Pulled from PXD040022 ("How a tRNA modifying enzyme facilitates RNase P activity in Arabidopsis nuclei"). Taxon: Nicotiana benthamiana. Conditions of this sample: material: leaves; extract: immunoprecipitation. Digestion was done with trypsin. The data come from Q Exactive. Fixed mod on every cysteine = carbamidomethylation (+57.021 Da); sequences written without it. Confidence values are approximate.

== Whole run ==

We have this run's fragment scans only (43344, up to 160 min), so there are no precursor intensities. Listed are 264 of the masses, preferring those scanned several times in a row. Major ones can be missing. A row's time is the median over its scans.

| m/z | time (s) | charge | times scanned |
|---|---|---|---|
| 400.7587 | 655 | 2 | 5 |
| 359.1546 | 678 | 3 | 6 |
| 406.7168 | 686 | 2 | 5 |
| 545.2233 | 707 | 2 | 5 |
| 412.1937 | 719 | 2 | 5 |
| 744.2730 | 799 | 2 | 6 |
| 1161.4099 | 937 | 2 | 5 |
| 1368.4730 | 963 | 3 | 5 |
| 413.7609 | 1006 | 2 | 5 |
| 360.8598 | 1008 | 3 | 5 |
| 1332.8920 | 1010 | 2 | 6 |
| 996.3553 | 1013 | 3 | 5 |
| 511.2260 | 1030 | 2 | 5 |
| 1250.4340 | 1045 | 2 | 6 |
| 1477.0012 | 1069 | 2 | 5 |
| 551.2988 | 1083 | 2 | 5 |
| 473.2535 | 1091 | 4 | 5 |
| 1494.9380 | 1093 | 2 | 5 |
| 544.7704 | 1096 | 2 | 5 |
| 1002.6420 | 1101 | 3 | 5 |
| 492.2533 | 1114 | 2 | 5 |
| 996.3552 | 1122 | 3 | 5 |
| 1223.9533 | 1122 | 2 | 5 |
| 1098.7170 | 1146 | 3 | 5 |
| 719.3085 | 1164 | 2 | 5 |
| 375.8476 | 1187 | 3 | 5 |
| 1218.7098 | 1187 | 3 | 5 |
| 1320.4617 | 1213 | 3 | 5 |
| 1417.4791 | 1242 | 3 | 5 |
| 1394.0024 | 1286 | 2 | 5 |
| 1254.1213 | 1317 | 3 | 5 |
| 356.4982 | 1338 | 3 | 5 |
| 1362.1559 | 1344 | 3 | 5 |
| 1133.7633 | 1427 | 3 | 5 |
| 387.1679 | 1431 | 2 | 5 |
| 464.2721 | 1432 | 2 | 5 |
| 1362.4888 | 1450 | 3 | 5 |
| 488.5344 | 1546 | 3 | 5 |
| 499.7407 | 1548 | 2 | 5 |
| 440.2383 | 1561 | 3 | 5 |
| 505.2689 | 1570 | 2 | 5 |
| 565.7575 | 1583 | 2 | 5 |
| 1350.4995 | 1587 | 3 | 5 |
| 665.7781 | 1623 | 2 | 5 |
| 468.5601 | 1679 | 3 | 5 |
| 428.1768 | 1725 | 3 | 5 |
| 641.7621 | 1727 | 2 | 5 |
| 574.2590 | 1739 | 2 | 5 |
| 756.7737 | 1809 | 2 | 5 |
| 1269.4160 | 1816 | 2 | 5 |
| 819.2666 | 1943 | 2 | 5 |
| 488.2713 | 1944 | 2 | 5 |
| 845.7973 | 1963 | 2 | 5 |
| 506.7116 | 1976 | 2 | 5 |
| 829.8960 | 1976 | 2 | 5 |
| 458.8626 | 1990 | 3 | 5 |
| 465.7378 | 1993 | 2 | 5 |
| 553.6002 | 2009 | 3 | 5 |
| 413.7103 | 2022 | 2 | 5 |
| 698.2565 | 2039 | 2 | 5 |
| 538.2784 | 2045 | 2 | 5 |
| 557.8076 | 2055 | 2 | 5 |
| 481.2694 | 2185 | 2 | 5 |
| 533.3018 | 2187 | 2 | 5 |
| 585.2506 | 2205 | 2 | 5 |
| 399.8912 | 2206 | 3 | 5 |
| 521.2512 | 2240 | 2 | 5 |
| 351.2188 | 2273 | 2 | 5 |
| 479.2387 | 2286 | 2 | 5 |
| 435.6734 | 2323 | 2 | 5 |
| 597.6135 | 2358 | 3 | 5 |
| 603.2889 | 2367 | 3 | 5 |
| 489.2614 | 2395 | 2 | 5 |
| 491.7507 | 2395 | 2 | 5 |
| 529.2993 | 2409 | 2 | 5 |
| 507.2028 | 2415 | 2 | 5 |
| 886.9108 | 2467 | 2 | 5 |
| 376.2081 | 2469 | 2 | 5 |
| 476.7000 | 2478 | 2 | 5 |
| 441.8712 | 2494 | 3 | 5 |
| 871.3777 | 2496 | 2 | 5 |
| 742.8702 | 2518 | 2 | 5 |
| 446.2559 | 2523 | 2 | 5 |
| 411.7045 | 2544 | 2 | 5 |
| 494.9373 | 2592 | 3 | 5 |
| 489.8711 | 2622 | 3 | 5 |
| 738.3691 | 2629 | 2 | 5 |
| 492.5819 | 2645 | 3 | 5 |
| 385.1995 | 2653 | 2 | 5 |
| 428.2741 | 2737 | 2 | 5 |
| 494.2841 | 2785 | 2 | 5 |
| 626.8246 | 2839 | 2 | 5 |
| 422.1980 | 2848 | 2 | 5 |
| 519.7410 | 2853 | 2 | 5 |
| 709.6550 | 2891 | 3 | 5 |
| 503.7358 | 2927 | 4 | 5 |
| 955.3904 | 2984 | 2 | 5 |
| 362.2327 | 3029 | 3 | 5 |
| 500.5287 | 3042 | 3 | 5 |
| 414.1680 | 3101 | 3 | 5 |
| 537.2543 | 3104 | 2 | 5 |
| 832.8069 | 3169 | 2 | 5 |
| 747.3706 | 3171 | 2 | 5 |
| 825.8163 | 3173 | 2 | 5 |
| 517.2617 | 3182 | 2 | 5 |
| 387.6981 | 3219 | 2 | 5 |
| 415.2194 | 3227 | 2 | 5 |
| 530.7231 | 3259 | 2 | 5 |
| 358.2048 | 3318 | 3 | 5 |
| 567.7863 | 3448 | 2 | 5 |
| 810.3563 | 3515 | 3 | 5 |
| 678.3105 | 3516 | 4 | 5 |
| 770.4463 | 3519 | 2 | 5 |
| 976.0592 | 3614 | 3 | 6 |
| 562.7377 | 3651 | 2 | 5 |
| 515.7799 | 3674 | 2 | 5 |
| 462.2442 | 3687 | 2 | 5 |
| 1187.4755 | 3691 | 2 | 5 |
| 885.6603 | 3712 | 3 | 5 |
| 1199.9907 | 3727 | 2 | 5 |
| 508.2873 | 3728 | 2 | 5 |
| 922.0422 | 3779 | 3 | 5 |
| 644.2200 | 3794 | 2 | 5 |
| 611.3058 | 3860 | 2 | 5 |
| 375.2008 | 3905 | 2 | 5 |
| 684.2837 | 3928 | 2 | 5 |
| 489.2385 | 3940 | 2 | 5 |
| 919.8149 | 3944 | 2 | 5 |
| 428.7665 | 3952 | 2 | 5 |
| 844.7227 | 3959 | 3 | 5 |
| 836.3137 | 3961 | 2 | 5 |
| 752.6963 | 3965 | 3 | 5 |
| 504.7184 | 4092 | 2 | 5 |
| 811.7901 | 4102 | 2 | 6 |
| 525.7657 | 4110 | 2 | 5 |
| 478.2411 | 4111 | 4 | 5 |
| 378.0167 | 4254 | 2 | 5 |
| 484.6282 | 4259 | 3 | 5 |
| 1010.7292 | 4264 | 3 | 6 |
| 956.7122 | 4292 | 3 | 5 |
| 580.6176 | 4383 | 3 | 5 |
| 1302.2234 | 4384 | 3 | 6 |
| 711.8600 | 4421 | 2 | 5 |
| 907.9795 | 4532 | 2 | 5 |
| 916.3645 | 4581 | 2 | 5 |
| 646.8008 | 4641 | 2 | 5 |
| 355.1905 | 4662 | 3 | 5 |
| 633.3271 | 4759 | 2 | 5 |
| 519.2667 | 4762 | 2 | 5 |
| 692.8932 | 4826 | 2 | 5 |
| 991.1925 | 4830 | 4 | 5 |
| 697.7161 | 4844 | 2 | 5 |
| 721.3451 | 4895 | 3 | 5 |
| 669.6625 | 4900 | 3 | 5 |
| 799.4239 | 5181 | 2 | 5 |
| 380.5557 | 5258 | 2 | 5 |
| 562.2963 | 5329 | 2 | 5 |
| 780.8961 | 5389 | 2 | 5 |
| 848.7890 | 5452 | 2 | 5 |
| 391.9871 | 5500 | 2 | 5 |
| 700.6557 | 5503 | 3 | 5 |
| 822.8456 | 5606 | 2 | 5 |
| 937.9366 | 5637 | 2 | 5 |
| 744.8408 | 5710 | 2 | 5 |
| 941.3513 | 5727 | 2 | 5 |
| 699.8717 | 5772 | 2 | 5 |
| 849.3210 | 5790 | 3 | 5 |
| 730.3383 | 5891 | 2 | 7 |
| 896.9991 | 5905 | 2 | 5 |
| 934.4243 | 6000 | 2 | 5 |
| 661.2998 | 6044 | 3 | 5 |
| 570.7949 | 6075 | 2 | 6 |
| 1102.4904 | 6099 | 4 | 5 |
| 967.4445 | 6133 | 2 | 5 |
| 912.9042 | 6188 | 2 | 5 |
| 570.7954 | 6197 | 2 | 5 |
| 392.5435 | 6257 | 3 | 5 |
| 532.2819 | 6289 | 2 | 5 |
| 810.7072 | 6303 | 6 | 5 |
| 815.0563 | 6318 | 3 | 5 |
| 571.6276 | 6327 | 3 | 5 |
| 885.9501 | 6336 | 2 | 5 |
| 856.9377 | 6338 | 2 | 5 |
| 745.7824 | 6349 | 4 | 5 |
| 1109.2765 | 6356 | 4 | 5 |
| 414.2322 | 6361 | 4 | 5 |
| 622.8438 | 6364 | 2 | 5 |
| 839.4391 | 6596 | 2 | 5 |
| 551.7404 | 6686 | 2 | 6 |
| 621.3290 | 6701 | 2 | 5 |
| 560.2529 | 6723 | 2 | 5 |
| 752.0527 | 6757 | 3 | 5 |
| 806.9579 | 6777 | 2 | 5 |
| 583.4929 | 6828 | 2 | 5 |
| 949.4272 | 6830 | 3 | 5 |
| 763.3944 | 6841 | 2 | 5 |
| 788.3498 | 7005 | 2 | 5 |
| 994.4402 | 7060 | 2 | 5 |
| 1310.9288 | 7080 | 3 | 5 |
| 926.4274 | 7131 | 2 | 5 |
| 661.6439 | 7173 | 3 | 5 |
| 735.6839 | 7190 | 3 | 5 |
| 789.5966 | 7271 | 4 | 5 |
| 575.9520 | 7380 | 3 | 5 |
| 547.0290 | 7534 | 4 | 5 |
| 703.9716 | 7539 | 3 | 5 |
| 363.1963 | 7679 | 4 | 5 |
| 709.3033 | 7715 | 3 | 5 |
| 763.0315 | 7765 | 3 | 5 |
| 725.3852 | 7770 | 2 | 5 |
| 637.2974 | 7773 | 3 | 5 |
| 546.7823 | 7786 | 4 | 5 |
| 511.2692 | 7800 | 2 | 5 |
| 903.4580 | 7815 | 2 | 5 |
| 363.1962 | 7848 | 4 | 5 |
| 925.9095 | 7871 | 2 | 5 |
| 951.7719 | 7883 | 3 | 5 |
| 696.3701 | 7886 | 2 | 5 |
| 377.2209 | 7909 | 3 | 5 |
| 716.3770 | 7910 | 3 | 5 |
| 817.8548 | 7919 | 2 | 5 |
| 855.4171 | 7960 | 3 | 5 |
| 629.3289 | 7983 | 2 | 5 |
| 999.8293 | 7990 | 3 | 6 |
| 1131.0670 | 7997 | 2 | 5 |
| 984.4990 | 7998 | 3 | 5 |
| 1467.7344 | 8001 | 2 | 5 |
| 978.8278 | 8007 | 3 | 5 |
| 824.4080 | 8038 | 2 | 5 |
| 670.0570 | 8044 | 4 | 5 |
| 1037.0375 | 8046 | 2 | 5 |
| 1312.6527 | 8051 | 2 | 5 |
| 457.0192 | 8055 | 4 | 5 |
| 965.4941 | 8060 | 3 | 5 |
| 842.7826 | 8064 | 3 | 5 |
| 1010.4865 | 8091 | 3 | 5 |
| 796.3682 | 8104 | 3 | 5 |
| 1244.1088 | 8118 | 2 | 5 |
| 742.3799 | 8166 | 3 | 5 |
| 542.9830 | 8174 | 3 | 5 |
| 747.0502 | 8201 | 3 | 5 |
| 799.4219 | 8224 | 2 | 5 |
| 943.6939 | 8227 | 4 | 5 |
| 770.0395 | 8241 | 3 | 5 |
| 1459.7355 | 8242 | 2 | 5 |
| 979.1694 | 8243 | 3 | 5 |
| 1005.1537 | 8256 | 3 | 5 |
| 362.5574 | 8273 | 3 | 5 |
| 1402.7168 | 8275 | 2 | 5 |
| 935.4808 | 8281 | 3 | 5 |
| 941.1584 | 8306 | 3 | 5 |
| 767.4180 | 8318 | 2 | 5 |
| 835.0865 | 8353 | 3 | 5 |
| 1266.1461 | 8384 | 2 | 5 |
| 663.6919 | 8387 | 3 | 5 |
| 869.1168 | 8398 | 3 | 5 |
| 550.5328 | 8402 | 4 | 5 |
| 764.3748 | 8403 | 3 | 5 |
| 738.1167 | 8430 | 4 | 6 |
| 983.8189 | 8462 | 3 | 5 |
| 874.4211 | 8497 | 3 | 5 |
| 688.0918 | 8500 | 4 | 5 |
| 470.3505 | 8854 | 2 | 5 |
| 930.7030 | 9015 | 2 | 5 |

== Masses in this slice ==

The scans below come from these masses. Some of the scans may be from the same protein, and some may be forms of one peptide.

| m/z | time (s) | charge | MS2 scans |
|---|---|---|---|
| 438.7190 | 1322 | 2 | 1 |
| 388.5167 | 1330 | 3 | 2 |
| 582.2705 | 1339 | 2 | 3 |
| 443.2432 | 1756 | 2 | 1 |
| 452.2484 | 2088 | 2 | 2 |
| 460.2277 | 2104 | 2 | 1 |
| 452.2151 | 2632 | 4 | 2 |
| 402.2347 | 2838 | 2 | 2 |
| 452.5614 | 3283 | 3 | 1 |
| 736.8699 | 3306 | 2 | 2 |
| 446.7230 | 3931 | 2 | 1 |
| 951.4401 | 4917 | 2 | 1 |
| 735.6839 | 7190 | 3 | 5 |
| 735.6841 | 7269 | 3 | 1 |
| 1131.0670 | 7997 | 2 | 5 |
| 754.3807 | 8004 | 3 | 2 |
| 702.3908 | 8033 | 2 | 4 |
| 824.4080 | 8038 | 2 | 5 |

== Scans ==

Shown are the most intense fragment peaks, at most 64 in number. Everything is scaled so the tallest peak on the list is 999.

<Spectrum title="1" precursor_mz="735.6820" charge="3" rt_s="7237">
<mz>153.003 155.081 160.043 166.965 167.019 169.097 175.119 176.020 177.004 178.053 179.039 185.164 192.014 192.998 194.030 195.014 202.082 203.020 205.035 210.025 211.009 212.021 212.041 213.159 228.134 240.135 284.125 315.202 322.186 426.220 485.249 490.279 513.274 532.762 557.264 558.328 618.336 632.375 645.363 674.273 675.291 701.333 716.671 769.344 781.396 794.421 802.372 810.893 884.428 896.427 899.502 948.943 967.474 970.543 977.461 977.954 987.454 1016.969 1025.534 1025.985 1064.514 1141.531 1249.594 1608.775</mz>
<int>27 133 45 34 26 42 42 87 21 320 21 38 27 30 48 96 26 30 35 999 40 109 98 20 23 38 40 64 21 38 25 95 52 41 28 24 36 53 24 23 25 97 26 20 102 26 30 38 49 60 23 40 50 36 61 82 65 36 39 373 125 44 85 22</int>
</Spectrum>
Sequence: GPPGEFGGEKGGAPADYQPAFR, probability 0.99
Protein: 40S ribosomal protein S10-1-like (LOC104218228, A0A1U7VY92, Nicotiana sylvestris)
Peak identities: 175.119 [y(1)]; 322.186 [y(2)]; 490.279 [y(4)]; 618.336 [y(5)]; 781.396 [y(6)]; 896.427 [y(7)]; 967.474 [y(8)]; 1064.514 [y(9)]; 532.762 [y(9)(2+)]; 1249.594 [y(12)]; 810.893 [y(16)(2+)]; 884.428 [y(17)(2+)]; 948.943 [y(18)(2+)]; 977.461 [y(19)(2+)]; 1025.985 [y(20)(2+)]; 716.671 [y(21)(3+)]; 155.081 [b(2)]; 1141.531 [b(13)]; 802.372 [y(16)-NH3(2+)]; 1016.969 [y(20)-H2O(2+)]; 240.135 [APA internal]; 284.125 [PGE internal]

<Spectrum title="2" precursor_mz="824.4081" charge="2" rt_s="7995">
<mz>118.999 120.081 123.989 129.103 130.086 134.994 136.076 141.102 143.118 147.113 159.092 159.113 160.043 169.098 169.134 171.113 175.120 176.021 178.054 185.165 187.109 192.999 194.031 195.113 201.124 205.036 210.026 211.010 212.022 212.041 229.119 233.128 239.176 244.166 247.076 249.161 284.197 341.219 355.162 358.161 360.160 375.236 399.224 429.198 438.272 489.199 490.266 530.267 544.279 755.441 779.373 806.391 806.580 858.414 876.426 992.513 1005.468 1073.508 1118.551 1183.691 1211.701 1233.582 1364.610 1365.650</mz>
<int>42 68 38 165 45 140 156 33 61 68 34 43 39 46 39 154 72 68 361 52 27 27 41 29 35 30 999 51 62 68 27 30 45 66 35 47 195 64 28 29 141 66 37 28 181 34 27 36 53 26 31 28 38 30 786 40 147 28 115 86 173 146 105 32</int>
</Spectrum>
Sequence: AVLMDLEPGTMDSIR, probability 0.70; else AVLMDLEPGTMDSLR, probability 0.30
The sequence fits with Ile and with Leu.
Protein: Tubulin beta chain (LOC104240750, A0A1U7XPH3, Nicotiana sylvestris)
Peak identities (first sequence): 175.120 [y(1)]; 375.236 [y(3)]; 490.266 [y(4)]; 779.373 [y(7)]; 876.426 [y(8)]; 1005.468 [y(9)]; 1118.551 [y(10)]; 1233.582 [y(11)]; 1364.610 [y(12)]; 171.113 [b(2)]; 284.197 [b(3)]; 530.267 [b(5)]; 858.414 [y(8)-H2O]; 143.118 [a(2)]; 358.161 [DLE internal]; 360.160 [LMD internal]; 489.199 [MDLE internal]

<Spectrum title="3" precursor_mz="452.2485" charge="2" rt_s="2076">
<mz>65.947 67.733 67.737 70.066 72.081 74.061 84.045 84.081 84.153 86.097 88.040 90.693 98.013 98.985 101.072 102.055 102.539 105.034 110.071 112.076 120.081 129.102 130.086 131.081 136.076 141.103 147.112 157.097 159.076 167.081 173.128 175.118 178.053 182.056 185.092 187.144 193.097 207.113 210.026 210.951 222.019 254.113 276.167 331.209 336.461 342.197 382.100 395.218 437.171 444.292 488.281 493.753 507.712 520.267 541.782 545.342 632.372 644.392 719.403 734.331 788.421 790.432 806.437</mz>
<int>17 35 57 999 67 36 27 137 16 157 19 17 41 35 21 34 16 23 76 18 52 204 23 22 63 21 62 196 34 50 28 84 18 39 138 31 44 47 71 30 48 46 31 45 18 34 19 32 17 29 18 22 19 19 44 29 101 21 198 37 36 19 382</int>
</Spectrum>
Sequence: PSSSTIGVR, probability 0.99
Protein: LOW QUALITY PROTEIN: uncharacterized protein LOC104224837 (LOC104224837, A0A1U7W891, Nicotiana sylvestris)
Peak identities: 175.118 [y(1)]; 331.209 [y(3)]; 444.292 [y(4)]; 545.342 [y(5)]; 632.372 [y(6)]; 719.403 [y(7)]; 806.437 [y(8)]; 185.092 [b(2)]; 788.421 [y(8)-H2O]; 167.081 [b(2)-H2O]; 254.113 [b(3)-H2O]; 157.097 [a(2)]; 70.066 [P immonium]; 72.081 [V immonium]; 74.061 [T immonium]; 86.097 [L/I immonium]

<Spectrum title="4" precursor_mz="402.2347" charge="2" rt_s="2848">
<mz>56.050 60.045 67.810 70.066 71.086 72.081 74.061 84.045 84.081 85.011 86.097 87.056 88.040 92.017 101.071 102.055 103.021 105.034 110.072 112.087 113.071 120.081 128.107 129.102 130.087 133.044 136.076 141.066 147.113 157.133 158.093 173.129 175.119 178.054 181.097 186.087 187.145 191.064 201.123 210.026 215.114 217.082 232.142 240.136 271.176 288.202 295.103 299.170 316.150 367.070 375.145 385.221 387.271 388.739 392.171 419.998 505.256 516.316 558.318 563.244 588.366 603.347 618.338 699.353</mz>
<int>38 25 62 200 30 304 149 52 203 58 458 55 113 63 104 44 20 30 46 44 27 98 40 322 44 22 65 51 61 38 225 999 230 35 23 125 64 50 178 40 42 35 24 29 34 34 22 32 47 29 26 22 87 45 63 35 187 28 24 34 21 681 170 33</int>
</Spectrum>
Sequence: TVSEVLR, probability 0.95
Protein: LOW QUALITY PROTEIN: uncharacterized protein LOC104224837 (LOC104224837, A0A1U7W891, Nicotiana sylvestris)
Peak identities: 175.119 [y(1)]; 288.202 [y(2)]; 387.271 [y(3)]; 516.316 [y(4)]; 603.347 [y(5)]; 201.123 [b(2)]; 158.093 [y(1)-NH3]; 271.176 [y(2)-NH3]; 74.061 [a(1)]; 173.129 [a(2)]; 217.082 [SE internal]; 316.150 [VSE internal]; 60.045 [S immonium]; 72.081 [V immonium]; 84.045 [E-H2O immonium]; 86.097 [L/I immonium]; 102.055 [E immonium]; 112.087 [R-NH3 immonium]
Likely interfering peptide: NALLCGR [z=2] - 186.087 [b(2)]; 232.142 [y(2)]; 299.170 [b(3)]; 392.171 [y(3)]; 505.256 [y(4)]; 618.338 [y(5)]

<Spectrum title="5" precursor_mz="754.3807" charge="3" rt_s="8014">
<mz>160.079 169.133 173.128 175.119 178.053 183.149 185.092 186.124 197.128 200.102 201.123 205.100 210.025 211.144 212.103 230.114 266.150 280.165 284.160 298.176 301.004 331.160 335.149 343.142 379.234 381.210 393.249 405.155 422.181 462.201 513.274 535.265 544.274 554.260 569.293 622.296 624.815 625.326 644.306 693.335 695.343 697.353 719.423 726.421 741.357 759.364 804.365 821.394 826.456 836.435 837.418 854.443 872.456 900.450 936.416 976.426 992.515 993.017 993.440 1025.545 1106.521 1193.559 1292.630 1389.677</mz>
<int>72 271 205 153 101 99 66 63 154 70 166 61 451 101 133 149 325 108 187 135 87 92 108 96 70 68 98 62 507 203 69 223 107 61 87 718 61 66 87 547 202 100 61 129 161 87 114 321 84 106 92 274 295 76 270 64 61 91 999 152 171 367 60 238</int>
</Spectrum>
Sequence: MTQTPLSLPVSLGDQASISCR, probability 0.99
Peak identities: 175.119 [y(1)]; 335.149 [y(2)]; 422.181 [y(3)]; 535.265 [y(4)]; 622.296 [y(5)]; 693.335 [y(6)]; 821.394 [y(7)]; 936.416 [y(8)]; 993.440 [y(9)]; 1106.521 [y(10)]; 1193.559 [y(11)]; 1292.630 [y(12)]; 1389.677 [y(13)]; 695.343 [y(13)(2+)]; 462.201 [b(4)]; 759.364 [b(7)]; 872.456 [b(8)]; 405.155 [y(3)-NH3]; 804.365 [y(7)-NH3]; 343.142 [b(3)-H2O]; 741.357 [b(7)-H2O]; 854.443 [b(8)-H2O]; 205.100 [a(2)]; 169.133 [PV-CO internal]; 173.128 [LS-CO internal]; 183.149 [PL-CO internal]; 197.128 [PV internal]; 200.102 [QA internal]; 201.123 [LS internal]; 211.144 [PL internal]; 212.103 [TQ-H2O internal]; 230.114 [TQ internal]; 266.150 [PVS-H2O internal]; 280.165 [PLS-H2O internal]; 284.160 [PVS internal]; 298.176 [PLS internal]; 331.160 [TQT internal]; 569.293 [PVSLGD internal]

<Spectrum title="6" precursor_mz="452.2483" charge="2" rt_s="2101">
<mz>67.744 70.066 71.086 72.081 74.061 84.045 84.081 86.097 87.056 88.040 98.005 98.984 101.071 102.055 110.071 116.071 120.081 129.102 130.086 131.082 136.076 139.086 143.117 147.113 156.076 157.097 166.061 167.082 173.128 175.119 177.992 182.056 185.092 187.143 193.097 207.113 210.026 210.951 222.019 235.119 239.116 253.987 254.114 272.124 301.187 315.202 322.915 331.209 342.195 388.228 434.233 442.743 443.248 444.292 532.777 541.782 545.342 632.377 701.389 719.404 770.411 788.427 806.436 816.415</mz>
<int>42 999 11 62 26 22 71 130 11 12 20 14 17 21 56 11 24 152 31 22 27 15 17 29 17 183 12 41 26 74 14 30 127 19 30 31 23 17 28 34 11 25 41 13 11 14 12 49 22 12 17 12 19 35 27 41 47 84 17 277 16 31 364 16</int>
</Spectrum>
The same precursor as scan 3 and at about the same time. Shared peaks include scan 3's b(2), y(1), y(3), y(4), y(5), y(6), y(7) and y(8).
Sequence: PSSSTIGVR, probability 0.99
Protein: LOW QUALITY PROTEIN: uncharacterized protein LOC104224837 (LOC104224837, A0A1U7W891, Nicotiana sylvestris)
Peak identities: 175.119 [y(1)]; 331.209 [y(3)]; 444.292 [y(4)]; 545.342 [y(5)]; 632.377 [y(6)]; 719.404 [y(7)]; 806.436 [y(8)]; 185.092 [b(2)]; 272.124 [b(3)]; 701.389 [y(7)-H2O]; 788.427 [y(8)-H2O]; 167.082 [b(2)-H2O]; 254.114 [b(3)-H2O]; 157.097 [a(2)]; 443.248 [prec-H2O(2+)]; 70.066 [P immonium]; 72.081 [V immonium]; 74.061 [T immonium]; 86.097 [L/I immonium]

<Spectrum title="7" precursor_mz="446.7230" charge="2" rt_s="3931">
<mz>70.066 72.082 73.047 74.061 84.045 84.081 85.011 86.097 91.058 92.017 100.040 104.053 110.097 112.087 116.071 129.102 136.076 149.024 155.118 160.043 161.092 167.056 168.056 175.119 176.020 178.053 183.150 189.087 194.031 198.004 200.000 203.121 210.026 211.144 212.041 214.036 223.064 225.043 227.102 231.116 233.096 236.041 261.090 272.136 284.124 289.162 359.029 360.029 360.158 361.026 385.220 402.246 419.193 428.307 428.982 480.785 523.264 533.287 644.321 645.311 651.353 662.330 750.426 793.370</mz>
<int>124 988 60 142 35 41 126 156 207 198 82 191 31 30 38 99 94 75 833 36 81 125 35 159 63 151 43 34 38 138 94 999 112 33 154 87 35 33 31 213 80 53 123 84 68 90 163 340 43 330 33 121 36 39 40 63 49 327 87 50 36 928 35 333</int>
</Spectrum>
Sequence: VMEMLNR, probability 0.99
Protein: LOW QUALITY PROTEIN: uncharacterized protein LOC104224837 (LOC104224837, A0A1U7W891, Nicotiana sylvestris)
Peak identities: 175.119 [y(1)]; 289.162 [y(2)]; 402.246 [y(3)]; 533.287 [y(4)]; 662.330 [y(5)]; 793.370 [y(6)]; 231.116 [b(2)]; 360.158 [b(3)]; 272.136 [y(2)-NH3]; 385.220 [y(3)-NH3]; 644.321 [y(5)-H2O]; 203.121 [a(2)]; 233.096 [ME-CO internal]; 261.090 [ME internal]; 72.082 [V immonium]; 84.045 [E-H2O immonium]; 86.097 [L/I immonium]; 104.053 [M immonium]; 112.087 [R-NH3 immonium]

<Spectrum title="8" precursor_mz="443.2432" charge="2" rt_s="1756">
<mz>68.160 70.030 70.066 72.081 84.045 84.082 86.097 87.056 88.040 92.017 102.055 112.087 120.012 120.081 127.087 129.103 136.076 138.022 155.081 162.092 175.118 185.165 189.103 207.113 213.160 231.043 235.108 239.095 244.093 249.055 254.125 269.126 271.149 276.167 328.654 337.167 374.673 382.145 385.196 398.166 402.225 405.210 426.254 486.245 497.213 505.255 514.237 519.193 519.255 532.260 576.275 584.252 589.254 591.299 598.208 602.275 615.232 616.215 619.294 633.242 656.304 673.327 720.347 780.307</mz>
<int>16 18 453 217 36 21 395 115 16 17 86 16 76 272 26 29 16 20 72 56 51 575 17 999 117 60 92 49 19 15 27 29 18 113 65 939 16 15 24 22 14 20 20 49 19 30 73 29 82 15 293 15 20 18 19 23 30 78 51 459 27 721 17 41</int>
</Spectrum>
Sequence: VIPGNETR, probability 0.99
Protein: LOW QUALITY PROTEIN: uncharacterized protein LOC104224837 (LOC104224837, A0A1U7W891, Nicotiana sylvestris)
Peak identities: 175.118 [y(1)]; 276.167 [y(2)]; 405.210 [y(3)]; 519.255 [y(4)]; 576.275 [y(5)]; 673.327 [y(6)]; 337.167 [y(6)(2+)]; 213.160 [b(2)]; 656.304 [y(6)-NH3]; 328.654 [y(6)-NH3(2+)]; 385.196 [y(7)-NH3(2+)]; 185.165 [a(2)]; 127.087 [PG-CO internal]; 155.081 [PG internal]; 244.093 [NE internal]; 269.126 [PGN internal]; 398.166 [PGNE internal]; 70.066 [P immonium]; 72.081 [V immonium]; 84.045 [E-H2O immonium]; 86.097 [L/I immonium]; 87.056 [N immonium]; 102.055 [E immonium]; 112.087 [R-NH3 immonium]

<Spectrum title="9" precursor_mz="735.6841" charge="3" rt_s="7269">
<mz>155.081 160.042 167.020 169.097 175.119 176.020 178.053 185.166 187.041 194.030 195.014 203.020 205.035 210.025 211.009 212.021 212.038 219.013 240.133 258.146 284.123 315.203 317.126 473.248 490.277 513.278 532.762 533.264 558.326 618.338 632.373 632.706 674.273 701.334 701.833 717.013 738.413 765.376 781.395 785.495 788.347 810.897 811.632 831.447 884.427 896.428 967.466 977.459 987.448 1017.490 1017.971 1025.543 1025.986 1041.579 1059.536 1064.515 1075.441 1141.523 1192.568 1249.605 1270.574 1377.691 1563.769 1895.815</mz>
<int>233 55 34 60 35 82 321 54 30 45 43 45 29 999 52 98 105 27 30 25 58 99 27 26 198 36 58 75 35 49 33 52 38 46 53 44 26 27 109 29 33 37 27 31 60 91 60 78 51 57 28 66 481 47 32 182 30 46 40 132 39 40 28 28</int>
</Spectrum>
Same precursor as scan 1. The peaks in common include scan 1's y(8), y(9), y(9)(2+), y(12), y(16)(2+), y(17)(2+), y(19)(2+) and y(20)(2+).
Sequence: GPPGEFGGEKGGAPADYQPAFR, probability 0.99
Protein: 40S ribosomal protein S10-1-like (LOC104218228, A0A1U7VY92, Nicotiana sylvestris)
Peak identities: 175.119 [y(1)]; 490.277 [y(4)]; 618.338 [y(5)]; 781.395 [y(6)]; 896.428 [y(7)]; 967.466 [y(8)]; 1064.515 [y(9)]; 532.762 [y(9)(2+)]; 1192.568 [y(11)]; 1249.605 [y(12)]; 1377.691 [y(13)]; 1563.769 [y(15)]; 810.897 [y(16)(2+)]; 884.427 [y(17)(2+)]; 977.459 [y(19)(2+)]; 1025.986 [y(20)(2+)]; 155.081 [b(2)]; 1141.523 [b(13)]; 473.248 [y(4)-NH3]; 240.133 [APA internal]; 284.123 [PGE internal]; 533.264 [y(9)(2+) 13C]

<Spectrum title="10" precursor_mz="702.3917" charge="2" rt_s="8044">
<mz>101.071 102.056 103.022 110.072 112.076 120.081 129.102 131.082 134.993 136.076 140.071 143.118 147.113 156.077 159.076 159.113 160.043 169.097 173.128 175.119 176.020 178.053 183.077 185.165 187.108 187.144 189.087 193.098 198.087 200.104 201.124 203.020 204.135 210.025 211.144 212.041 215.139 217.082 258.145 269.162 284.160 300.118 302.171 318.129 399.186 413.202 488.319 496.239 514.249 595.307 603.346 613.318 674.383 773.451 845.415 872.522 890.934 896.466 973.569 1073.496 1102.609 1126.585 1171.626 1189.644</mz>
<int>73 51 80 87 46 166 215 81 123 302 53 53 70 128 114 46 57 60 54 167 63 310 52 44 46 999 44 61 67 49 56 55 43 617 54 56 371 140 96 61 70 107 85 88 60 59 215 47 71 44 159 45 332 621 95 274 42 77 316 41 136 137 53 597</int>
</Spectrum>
Sequence: TLSETVVADSLLR, probability 0.99
Protein: LOW QUALITY PROTEIN: uncharacterized protein LOC104224837 (LOC104224837, A0A1U7W891, Nicotiana sylvestris)
Peak identities: 175.119 [y(1)]; 488.319 [y(4)]; 603.346 [y(5)]; 674.383 [y(6)]; 773.451 [y(7)]; 872.522 [y(8)]; 973.569 [y(9)]; 1102.609 [y(10)]; 1189.644 [y(11)]; 215.139 [b(2)]; 302.171 [b(3)]; 1171.626 [y(11)-H2O]; 284.160 [b(3)-H2O]; 413.202 [b(4)-H2O]; 514.249 [b(5)-H2O]; 613.318 [b(6)-H2O]; 187.144 [a(2)]; 173.128 [LS-CO internal]; 189.087 [SE-CO internal]; 201.124 [LS internal]; 217.082 [SE internal]; 300.118 [SET-H2O internal]; 318.129 [SET internal]; 102.056 [E immonium]

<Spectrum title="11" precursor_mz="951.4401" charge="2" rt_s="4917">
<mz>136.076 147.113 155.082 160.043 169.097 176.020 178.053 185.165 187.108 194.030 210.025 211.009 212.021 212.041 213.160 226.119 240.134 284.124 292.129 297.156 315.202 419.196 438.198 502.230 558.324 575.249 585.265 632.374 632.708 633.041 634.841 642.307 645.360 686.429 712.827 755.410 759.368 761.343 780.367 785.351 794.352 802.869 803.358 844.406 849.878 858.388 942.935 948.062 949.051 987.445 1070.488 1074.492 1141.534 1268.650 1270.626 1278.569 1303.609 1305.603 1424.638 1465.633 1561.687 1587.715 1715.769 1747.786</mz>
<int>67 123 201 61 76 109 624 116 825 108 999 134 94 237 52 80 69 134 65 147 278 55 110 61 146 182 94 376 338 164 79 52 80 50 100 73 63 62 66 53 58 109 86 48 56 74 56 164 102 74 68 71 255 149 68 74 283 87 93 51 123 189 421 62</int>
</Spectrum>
Compared with scan 1, this peptide measures about 303.16 Da lighter. The peaks in common include that scan's b(2) and b(13). Moved by the same mass: that scan's y(9) to 761.343 (y(7) here).
Sequence: GPPGEFGGEKGGAPADYQPA, probability 0.90
Protein: 40S ribosomal protein S10-1-like (LOC104218228, A0A1U7VY92, Nicotiana sylvestris)
Peak identities: 187.108 [y(2)]; 761.343 [y(7)]; 1747.786 [y(18)]; 155.082 [b(2)]; 438.198 [b(5)]; 585.265 [b(6)]; 1070.488 [b(12)]; 1141.534 [b(13)]; 1424.638 [b(16)]; 712.827 [b(16)(2+)]; 1587.715 [b(17)]; 794.352 [b(17)(2+)]; 1715.769 [b(18)]; 858.388 [b(18)(2+)]; 169.097 [y(2)-H2O]; 297.156 [y(3)-H2O]; 575.249 [y(5)-H2O]; 785.351 [b(17)-H2O(2+)]; 849.878 [b(18)-NH3(2+)]; 942.935 [prec-NH3(2+)]; 226.119 [GAP internal]; 240.134 [APA internal]; 284.124 [PGE internal]; 136.076 [Y immonium]

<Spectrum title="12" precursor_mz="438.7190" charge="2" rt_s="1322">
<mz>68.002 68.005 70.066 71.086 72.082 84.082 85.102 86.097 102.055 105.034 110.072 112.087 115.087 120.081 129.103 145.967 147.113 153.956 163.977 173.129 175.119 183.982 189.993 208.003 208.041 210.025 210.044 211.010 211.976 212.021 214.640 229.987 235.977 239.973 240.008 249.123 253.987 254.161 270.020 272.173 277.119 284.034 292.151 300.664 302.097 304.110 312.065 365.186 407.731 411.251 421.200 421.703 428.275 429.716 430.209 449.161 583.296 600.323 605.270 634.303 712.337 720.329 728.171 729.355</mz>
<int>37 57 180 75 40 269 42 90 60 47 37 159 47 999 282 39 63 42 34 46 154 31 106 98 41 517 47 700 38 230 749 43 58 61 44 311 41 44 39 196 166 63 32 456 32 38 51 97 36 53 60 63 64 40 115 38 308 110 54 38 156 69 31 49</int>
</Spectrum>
Sequence: FEGDRPR, probability 0.98
Protein: 40S ribosomal protein S10-1-like (LOC104218228, A0A1U7VY92, Nicotiana sylvestris)
Peak identities: 175.119 [y(1)]; 272.173 [y(2)]; 428.275 [y(3)]; 600.323 [y(5)]; 300.664 [y(5)(2+)]; 729.355 [y(6)]; 365.186 [y(6)(2+)]; 277.119 [b(2)]; 449.161 [b(4)]; 605.270 [b(5)]; 254.161 [y(2)-H2O]; 411.251 [y(3)-NH3]; 583.296 [y(5)-NH3]; 292.151 [y(5)-NH3(2+)]; 712.337 [y(6)-NH3]; 249.123 [a(2)]; 429.716 [prec-H2O(2+)]; 430.209 [prec-NH3(2+)]; 302.097 [EGD internal]; 70.066 [P immonium]; 102.055 [E immonium]; 112.087 [R-NH3 immonium]; 120.081 [F immonium]

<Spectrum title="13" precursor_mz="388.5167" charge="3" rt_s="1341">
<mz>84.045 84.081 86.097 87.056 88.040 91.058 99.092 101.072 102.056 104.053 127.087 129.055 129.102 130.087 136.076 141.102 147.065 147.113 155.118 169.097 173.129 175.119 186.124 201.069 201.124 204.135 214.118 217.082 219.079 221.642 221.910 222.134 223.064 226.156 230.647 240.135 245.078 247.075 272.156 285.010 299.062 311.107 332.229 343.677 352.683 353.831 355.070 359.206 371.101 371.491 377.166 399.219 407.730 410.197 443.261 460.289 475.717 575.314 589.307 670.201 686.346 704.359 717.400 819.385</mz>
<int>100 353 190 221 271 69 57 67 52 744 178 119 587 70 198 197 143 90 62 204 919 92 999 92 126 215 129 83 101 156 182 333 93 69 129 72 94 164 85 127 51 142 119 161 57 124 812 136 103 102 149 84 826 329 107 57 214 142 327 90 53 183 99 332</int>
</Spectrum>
Sequence: NVMDEDQKGK, probability 0.99
Protein: LOW QUALITY PROTEIN: uncharacterized protein LOC104224837 (LOC104224837, A0A1U7W891, Nicotiana sylvestris)
Peak identities: 147.113 [y(1)]; 204.135 [y(2)]; 332.229 [y(3)]; 460.289 [y(4)]; 230.647 [y(4)(2+)]; 575.314 [y(5)]; 704.359 [y(6)]; 352.683 [y(6)(2+)]; 819.385 [y(7)]; 410.197 [y(7)(2+)]; 475.717 [y(8)(2+)]; 214.118 [b(2)]; 129.102 [y(1)-H2O]; 130.087 [y(1)-NH3]; 443.261 [y(4)-NH3]; 222.134 [y(4)-NH3(2+)]; 686.346 [y(6)-H2O]; 343.677 [y(6)-H2O(2+)]; 87.056 [a(1)]; 186.124 [a(2)]; 84.045 [E-H2O immonium]; 84.081 [K-NH3 immonium]; 88.040 [D immonium]; 101.072 [Q immonium]; 102.056 [E immonium]; 104.053 [M immonium]

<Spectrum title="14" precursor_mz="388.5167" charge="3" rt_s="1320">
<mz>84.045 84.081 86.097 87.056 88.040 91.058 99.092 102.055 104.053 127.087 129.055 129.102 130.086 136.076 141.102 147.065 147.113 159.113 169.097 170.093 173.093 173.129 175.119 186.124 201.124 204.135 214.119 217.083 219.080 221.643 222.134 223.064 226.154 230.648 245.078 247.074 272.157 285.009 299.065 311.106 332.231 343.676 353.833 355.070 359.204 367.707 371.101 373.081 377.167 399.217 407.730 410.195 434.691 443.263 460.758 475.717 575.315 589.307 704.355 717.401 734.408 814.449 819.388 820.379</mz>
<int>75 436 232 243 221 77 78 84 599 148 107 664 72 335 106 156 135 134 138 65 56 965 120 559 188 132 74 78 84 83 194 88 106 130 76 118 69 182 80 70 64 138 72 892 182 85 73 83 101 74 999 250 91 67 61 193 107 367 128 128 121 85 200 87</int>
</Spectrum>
Same precursor as scan 13 and at about the same time. The peaks in common include scan 13's y(2), y(3), y(4)(2+), y(5), y(6), y(7), y(7)(2+) and y(8)(2+).
Sequence: NVMDEDQKGK, probability 0.99
Protein: LOW QUALITY PROTEIN: uncharacterized protein LOC104224837 (LOC104224837, A0A1U7W891, Nicotiana sylvestris)
Peak identities: 147.113 [y(1)]; 204.135 [y(2)]; 332.231 [y(3)]; 230.648 [y(4)(2+)]; 575.315 [y(5)]; 704.355 [y(6)]; 819.388 [y(7)]; 410.195 [y(7)(2+)]; 475.717 [y(8)(2+)]; 214.119 [b(2)]; 129.102 [y(1)-H2O]; 130.086 [y(1)-NH3]; 443.263 [y(4)-NH3]; 222.134 [y(4)-NH3(2+)]; 343.676 [y(6)-H2O(2+)]; 87.056 [a(1)]; 186.124 [a(2)]; 84.045 [E-H2O immonium]; 84.081 [K-NH3 immonium]; 88.040 [D immonium]; 102.055 [E immonium]; 104.053 [M immonium]

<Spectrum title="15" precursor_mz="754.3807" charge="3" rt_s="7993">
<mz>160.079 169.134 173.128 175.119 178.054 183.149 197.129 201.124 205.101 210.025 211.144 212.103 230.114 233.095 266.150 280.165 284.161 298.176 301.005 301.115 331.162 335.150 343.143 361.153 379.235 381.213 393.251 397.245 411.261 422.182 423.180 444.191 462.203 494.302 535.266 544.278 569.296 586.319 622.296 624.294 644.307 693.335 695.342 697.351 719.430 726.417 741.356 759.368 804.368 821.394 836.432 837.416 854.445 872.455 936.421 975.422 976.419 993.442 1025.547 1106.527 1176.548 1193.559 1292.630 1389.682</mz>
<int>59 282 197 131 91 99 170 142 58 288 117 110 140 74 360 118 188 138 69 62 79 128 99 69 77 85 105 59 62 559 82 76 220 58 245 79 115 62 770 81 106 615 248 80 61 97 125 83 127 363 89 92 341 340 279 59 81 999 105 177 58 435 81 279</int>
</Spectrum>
The same precursor as scan 5 and at about the same time. The peaks in common include scan 5's y(7), y(8), y(9), y(10), y(11), y(12), y(13) and y(13)(2+).
Sequence: MTQTPLSLPVSLGDQASISCR, probability 0.99
Peak identities: 175.119 [y(1)]; 335.150 [y(2)]; 422.182 [y(3)]; 535.266 [y(4)]; 622.296 [y(5)]; 693.335 [y(6)]; 821.394 [y(7)]; 936.421 [y(8)]; 993.442 [y(9)]; 1106.527 [y(10)]; 1193.559 [y(11)]; 1292.630 [y(12)]; 1389.682 [y(13)]; 695.342 [y(13)(2+)]; 233.095 [b(2)]; 361.153 [b(3)]; 462.203 [b(4)]; 759.368 [b(7)]; 872.455 [b(8)]; 804.368 [y(7)-NH3]; 976.419 [y(9)-NH3]; 343.143 [b(3)-H2O]; 444.191 [b(4)-H2O]; 741.356 [b(7)-H2O]; 854.445 [b(8)-H2O]; 205.101 [a(2)]; 169.134 [PV-CO internal]; 173.128 [LS-CO internal]; 183.149 [PL-CO internal]; 197.129 [PV internal]; 201.124 [LS internal]; 211.144 [PL internal]; 212.103 [TQ-H2O internal]; 230.114 [TQ internal]; 266.150 [PVS-H2O internal]; 280.165 [PLS-H2O internal]; 284.161 [PVS internal]; 298.176 [PLS internal]; 301.115 [GDQ internal]; 331.162 [TQT internal]; 397.245 [SLPV internal]; 411.261 [PLSL internal]; 569.296 [PVSLGD internal]

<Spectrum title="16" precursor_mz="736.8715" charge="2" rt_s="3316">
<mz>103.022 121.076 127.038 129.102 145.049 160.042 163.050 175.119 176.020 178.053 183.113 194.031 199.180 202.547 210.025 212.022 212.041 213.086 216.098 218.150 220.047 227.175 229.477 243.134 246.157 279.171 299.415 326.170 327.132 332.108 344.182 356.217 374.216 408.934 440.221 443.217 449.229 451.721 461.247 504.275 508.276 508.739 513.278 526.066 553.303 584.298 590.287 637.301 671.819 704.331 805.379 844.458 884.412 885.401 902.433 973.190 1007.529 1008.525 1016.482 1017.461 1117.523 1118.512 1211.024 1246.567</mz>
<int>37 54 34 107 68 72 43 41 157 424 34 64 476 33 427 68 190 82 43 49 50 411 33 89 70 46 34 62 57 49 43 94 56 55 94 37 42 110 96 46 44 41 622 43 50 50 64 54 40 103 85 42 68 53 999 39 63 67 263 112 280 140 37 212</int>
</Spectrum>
Sequence: LLETNPTNESQAR, probability 0.99
Protein: Coatomer subunit alpha (LOC104238264, A0A1U7XVB3, Nicotiana sylvestris)
Peak identities: 175.119 [y(1)]; 246.157 [y(2)]; 374.216 [y(3)]; 461.247 [y(4)]; 590.287 [y(5)]; 704.331 [y(6)]; 805.379 [y(7)]; 902.433 [y(8)]; 451.721 [y(8)(2+)]; 1016.482 [y(9)]; 508.739 [y(9)(2+)]; 1117.523 [y(10)]; 1246.567 [y(11)]; 227.175 [b(2)]; 356.217 [b(3)]; 885.401 [y(8)-NH3]; 671.819 [y(12)-NH3(2+)]; 553.303 [b(5)-H2O]; 199.180 [a(2)]; 216.098 [TN internal]; 243.134 [LE internal]; 326.170 [LET-H2O internal]; 344.182 [LET internal]

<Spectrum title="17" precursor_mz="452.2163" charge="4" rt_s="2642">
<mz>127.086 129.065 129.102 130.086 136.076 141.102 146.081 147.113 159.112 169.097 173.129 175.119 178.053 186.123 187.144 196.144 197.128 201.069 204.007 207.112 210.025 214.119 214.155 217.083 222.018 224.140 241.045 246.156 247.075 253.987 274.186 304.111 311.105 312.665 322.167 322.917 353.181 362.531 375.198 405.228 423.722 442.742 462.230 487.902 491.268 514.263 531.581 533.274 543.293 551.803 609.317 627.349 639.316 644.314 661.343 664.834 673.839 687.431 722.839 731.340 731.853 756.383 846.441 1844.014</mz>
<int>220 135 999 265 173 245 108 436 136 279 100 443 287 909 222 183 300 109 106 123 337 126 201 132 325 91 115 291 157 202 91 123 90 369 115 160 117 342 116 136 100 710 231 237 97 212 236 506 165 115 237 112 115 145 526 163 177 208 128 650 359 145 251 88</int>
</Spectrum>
Compared with scan 13, the neutral mass is about 642.31 Da heavier. Shared peaks include that scan's b(2). Shifted by that mass, divided by the ion's charge: that scan's y(2) to 846.441 (y(8) here), y(4)(2+) to 551.803 (y(10)(2+) here), y(6)(2+) to 673.839 (y(12)(2+) here).
Sequence: NVMDEDQKGKQASEAR, probability 0.99
Protein: LOW QUALITY PROTEIN: uncharacterized protein LOC104224837 (LOC104224837, A0A1U7W891, Nicotiana sylvestris)
Peak identities: 175.119 [y(1)]; 246.156 [y(2)]; 375.198 [y(3)]; 462.230 [y(4)]; 846.441 [y(8)]; 423.722 [y(8)(2+)]; 551.803 [y(10)(2+)]; 609.317 [y(11)(2+)]; 673.839 [y(12)(2+)]; 487.902 [y(13)(3+)]; 531.581 [y(14)(3+)]; 214.119 [b(2)]; 543.293 [y(10)-NH3(2+)]; 664.834 [y(12)-H2O(2+)]; 722.839 [y(13)-NH3(2+)]; 186.123 [a(2)]

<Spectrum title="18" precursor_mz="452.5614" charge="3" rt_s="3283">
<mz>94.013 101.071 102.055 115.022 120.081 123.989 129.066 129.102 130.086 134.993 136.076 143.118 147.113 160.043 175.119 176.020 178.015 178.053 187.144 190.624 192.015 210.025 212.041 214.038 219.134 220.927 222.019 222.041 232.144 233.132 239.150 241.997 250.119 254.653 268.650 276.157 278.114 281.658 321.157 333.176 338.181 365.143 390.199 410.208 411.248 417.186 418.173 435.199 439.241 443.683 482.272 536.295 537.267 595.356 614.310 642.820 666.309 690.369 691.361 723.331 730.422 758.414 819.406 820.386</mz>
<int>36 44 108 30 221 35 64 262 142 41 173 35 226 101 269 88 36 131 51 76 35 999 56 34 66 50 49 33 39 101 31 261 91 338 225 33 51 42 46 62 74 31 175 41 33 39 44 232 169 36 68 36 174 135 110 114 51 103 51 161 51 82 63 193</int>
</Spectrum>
Sequence: AGPRGPPGEFGGEK, probability 0.99
Protein: 40S ribosomal protein S10-1-like (LOC104218228, A0A1U7VY92, Nicotiana sylvestris)
Peak identities: 147.113 [y(1)]; 276.157 [y(2)]; 333.176 [y(3)]; 390.199 [y(4)]; 537.267 [y(5)]; 666.309 [y(6)]; 723.331 [y(7)]; 820.386 [y(8)]; 614.310 [y(12)(2+)]; 642.820 [y(13)(2+)]; 129.066 [b(2)]; 439.241 [b(5)]; 536.295 [b(6)]; 268.650 [b(6)(2+)]; 690.369 [b(8)]; 819.406 [b(9)]; 410.208 [b(9)(2+)]; 129.102 [y(1)-H2O]; 130.086 [y(1)-NH3]; 101.071 [a(2)]; 411.248 [a(5)]; 102.055 [E immonium]; 120.081 [F immonium]

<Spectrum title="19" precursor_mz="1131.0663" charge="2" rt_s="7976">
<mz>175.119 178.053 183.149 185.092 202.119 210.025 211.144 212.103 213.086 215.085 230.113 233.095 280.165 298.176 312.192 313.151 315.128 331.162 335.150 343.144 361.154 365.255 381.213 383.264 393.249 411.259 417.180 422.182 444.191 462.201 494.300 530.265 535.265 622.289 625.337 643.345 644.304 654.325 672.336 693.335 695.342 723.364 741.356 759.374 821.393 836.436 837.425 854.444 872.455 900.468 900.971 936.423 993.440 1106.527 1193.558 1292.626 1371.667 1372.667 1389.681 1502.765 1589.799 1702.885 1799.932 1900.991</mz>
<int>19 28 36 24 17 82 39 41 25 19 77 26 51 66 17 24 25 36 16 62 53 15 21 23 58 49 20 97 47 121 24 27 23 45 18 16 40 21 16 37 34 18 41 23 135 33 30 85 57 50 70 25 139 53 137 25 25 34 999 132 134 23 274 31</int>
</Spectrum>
Same neutral mass as scan 5, at another charge. Recurring here: that scan's y(7), y(8), y(9), y(10), y(11), y(12), y(13) and y(13)(2+).
Sequence: MTQTPLSLPVSLGDQASISCR, probability 0.99
Peak identities: 175.119 [y(1)]; 335.150 [y(2)]; 422.182 [y(3)]; 535.265 [y(4)]; 693.335 [y(6)]; 821.393 [y(7)]; 936.423 [y(8)]; 993.440 [y(9)]; 1106.527 [y(10)]; 1193.558 [y(11)]; 1292.626 [y(12)]; 1389.681 [y(13)]; 695.342 [y(13)(2+)]; 1502.765 [y(14)]; 1589.799 [y(15)]; 1702.885 [y(16)]; 1799.932 [y(17)]; 900.468 [y(17)(2+)]; 1900.991 [y(18)]; 233.095 [b(2)]; 361.154 [b(3)]; 462.201 [b(4)]; 672.336 [b(6)]; 759.374 [b(7)]; 872.455 [b(8)]; 1371.667 [y(13)-H2O]; 215.085 [b(2)-H2O]; 343.144 [b(3)-H2O]; 444.191 [b(4)-H2O]; 654.325 [b(6)-H2O]; 741.356 [b(7)-H2O]; 854.444 [b(8)-H2O]; 183.149 [PL-CO internal]; 202.119 [TQ-CO internal]; 211.144 [PL internal]; 212.103 [TQ-H2O internal]; 230.113 [TQ internal]; 280.165 [PLS-H2O internal]; 298.176 [PLS internal]; 312.192 [TPL internal]; 313.151 [TQT-H2O internal]; 315.128 [DQA internal]; 331.162 [TQT internal]; 411.259 [PLSL internal]; 900.971 [y(17)(2+) 13C]; 1372.667 [y(13)-H2O 13C]

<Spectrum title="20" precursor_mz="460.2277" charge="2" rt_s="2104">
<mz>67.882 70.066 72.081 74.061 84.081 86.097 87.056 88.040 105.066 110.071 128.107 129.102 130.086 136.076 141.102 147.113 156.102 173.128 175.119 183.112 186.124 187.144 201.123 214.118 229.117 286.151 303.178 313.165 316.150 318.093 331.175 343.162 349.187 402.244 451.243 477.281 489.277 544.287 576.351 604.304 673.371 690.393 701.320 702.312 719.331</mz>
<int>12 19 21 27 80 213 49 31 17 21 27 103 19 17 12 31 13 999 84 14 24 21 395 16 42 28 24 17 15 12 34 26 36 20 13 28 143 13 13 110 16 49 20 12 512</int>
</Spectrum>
Sequence: SIDDSVQR, probability 0.99
Protein: LOW QUALITY PROTEIN: uncharacterized protein LOC104224837 (LOC104224837, A0A1U7W891, Nicotiana sylvestris)
Peak identities: 175.119 [y(1)]; 303.178 [y(2)]; 402.244 [y(3)]; 489.277 [y(4)]; 604.304 [y(5)]; 719.331 [y(6)]; 201.123 [b(2)]; 316.150 [b(3)]; 286.151 [y(2)-NH3]; 701.320 [y(6)-H2O]; 702.312 [y(6)-NH3]; 183.112 [b(2)-H2O]; 173.128 [a(2)]; 229.117 [ID internal]; 318.093 [DDS internal]; 72.081 [V immonium]; 86.097 [L/I immonium]; 88.040 [D immonium]

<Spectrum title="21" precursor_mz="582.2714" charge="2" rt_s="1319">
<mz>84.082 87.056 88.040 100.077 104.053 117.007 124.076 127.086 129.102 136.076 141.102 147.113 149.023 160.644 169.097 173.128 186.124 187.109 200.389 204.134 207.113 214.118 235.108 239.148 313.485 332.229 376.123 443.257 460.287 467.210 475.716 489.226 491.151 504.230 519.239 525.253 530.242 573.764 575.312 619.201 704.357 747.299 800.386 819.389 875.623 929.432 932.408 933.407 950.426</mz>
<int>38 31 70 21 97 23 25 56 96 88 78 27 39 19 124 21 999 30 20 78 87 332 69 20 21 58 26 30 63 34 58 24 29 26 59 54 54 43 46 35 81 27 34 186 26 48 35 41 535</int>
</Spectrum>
Same neutral mass as scan 13, at another charge and at about the same time. Recurring here: scan 13's y(1), y(2), y(3), y(4), y(5), y(6), y(7) and y(8)(2+).
Sequence: NVMDEDQKGK, probability 0.99
Protein: LOW QUALITY PROTEIN: uncharacterized protein LOC104224837 (LOC104224837, A0A1U7W891, Nicotiana sylvestris)
Peak identities: 147.113 [y(1)]; 204.134 [y(2)]; 332.229 [y(3)]; 460.287 [y(4)]; 575.312 [y(5)]; 704.357 [y(6)]; 819.389 [y(7)]; 950.426 [y(8)]; 475.716 [y(8)(2+)]; 525.253 [y(9)(2+)]; 214.118 [b(2)]; 129.102 [y(1)-H2O]; 187.109 [y(2)-NH3]; 443.257 [y(4)-NH3]; 932.408 [y(8)-H2O]; 933.407 [y(8)-NH3]; 87.056 [a(1)]; 186.124 [a(2)]; 573.764 [prec-NH3(2+)]; 84.082 [K-NH3 immonium]; 88.040 [D immonium]; 104.053 [M immonium]

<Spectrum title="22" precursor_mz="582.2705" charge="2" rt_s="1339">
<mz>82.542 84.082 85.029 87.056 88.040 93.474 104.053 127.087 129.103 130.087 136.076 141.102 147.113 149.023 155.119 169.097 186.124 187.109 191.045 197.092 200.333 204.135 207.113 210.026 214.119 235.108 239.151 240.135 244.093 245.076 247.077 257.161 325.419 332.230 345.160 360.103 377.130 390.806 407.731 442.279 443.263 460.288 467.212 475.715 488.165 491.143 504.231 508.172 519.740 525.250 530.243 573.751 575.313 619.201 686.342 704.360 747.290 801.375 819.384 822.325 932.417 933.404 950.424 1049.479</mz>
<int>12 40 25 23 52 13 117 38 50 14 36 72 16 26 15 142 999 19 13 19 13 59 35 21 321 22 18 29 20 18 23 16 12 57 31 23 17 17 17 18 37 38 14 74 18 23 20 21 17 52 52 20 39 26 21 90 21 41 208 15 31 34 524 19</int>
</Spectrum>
The same precursor as scan 21 and at about the same time. The peaks in common include that scan's y(3), y(4), y(5), y(6), y(7), y(8), y(8)(2+) and y(9)(2+).
Sequence: NVMDEDQKGK, probability 0.99
Protein: LOW QUALITY PROTEIN: uncharacterized protein LOC104224837 (LOC104224837, A0A1U7W891, Nicotiana sylvestris)
Peak identities: 147.113 [y(1)]; 204.135 [y(2)]; 332.230 [y(3)]; 460.288 [y(4)]; 575.313 [y(5)]; 704.360 [y(6)]; 819.384 [y(7)]; 950.424 [y(8)]; 475.715 [y(8)(2+)]; 525.250 [y(9)(2+)]; 214.119 [b(2)]; 345.160 [b(3)]; 129.103 [y(1)-H2O]; 130.087 [y(1)-NH3]; 187.109 [y(2)-NH3]; 442.279 [y(4)-H2O]; 443.263 [y(4)-NH3]; 686.342 [y(6)-H2O]; 801.375 [y(7)-H2O]; 932.417 [y(8)-H2O]; 933.404 [y(8)-NH3]; 197.092 [b(2)-NH3]; 87.056 [a(1)]; 186.124 [a(2)]; 573.751 [prec-NH3(2+)]; 244.093 [DQ internal]; 245.076 [DE internal]; 247.077 [MD internal]; 257.161 [QK internal]; 360.103 [DED internal]; 488.165 [DEDQ internal]; 491.143 [MDED internal]; 84.082 [K-NH3 immonium]; 88.040 [D immonium]; 104.053 [M immonium]

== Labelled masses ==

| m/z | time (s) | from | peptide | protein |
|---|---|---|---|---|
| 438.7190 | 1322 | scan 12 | FEGDRPR | 40S ribosomal protein S10-1-like (A0A1U7VY92) |
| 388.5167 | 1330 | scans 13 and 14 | NVMDEDQKGK | LOW QUALITY PROTEIN: uncharacterized protein LOC104224837 (A0A1U7W891) |
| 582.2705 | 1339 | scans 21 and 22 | NVMDEDQKGK | LOW QUALITY PROTEIN: uncharacterized protein LOC104224837 (A0A1U7W891) |
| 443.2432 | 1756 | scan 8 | VIPGNETR | LOW QUALITY PROTEIN: uncharacterized protein LOC104224837 (A0A1U7W891) |
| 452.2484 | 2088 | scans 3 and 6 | PSSSTIGVR | LOW QUALITY PROTEIN: uncharacterized protein LOC104224837 (A0A1U7W891) |
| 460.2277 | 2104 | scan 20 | SIDDSVQR | LOW QUALITY PROTEIN: uncharacterized protein LOC104224837 (A0A1U7W891) |
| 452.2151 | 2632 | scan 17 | NVMDEDQKGKQASEAR | LOW QUALITY PROTEIN: uncharacterized protein LOC104224837 (A0A1U7W891) |
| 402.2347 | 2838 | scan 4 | TVSEVLR | LOW QUALITY PROTEIN: uncharacterized protein LOC104224837 (A0A1U7W891) |
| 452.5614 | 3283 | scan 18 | AGPRGPPGEFGGEK | 40S ribosomal protein S10-1-like (A0A1U7VY92) |
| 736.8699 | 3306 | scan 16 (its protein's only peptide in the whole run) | LLETNPTNESQAR | Coatomer subunit alpha (A0A1U7XVB3) (rests on one peptide) |
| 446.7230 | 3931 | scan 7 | VMEMLNR | LOW QUALITY PROTEIN: uncharacterized protein LOC104224837 (A0A1U7W891) |
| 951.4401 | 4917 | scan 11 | GPPGEFGGEKGGAPADYQPA | 40S ribosomal protein S10-1-like (A0A1U7VY92) |
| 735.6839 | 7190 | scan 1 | GPPGEFGGEKGGAPADYQPAFR | 40S ribosomal protein S10-1-like (A0A1U7VY92) |
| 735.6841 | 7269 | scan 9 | GPPGEFGGEKGGAPADYQPAFR | 40S ribosomal protein S10-1-like (A0A1U7VY92) |
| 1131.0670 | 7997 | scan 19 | MTQTPLSLPVSLGDQASISCR | - |
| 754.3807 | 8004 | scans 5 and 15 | MTQTPLSLPVSLGDQASISCR | - |
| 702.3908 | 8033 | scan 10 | TLSETVVADSLLR | LOW QUALITY PROTEIN: uncharacterized protein LOC104224837 (A0A1U7W891) |
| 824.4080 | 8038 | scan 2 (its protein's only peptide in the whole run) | AVLMDLEPGTMDSIR (I or L uncertain) | Tubulin beta chain (A0A1U7XPH3) (rests on one peptide) |

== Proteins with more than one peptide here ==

- Scans 1, 9, 11, 12 and 18: 4 peptides of 40S ribosomal protein S10-1-like (LOC104218228, A0A1U7VY92, Nicotiana sylvestris). These scans cover residues 143-149 and 158-183 of its 208 residues.
- Scans 3, 4, 6, 7, 8, 10, 13, 14, 17, 20, 21 and 22: 8 peptides of LOW QUALITY PROTEIN: uncharacterized protein LOC104224837 (LOC104224837, A0A1U7W891, Nicotiana sylvestris). These scans cover residues 30-38, 56-63, 276-288, 404-418, 610-616 and 664-679 of its 880 residues.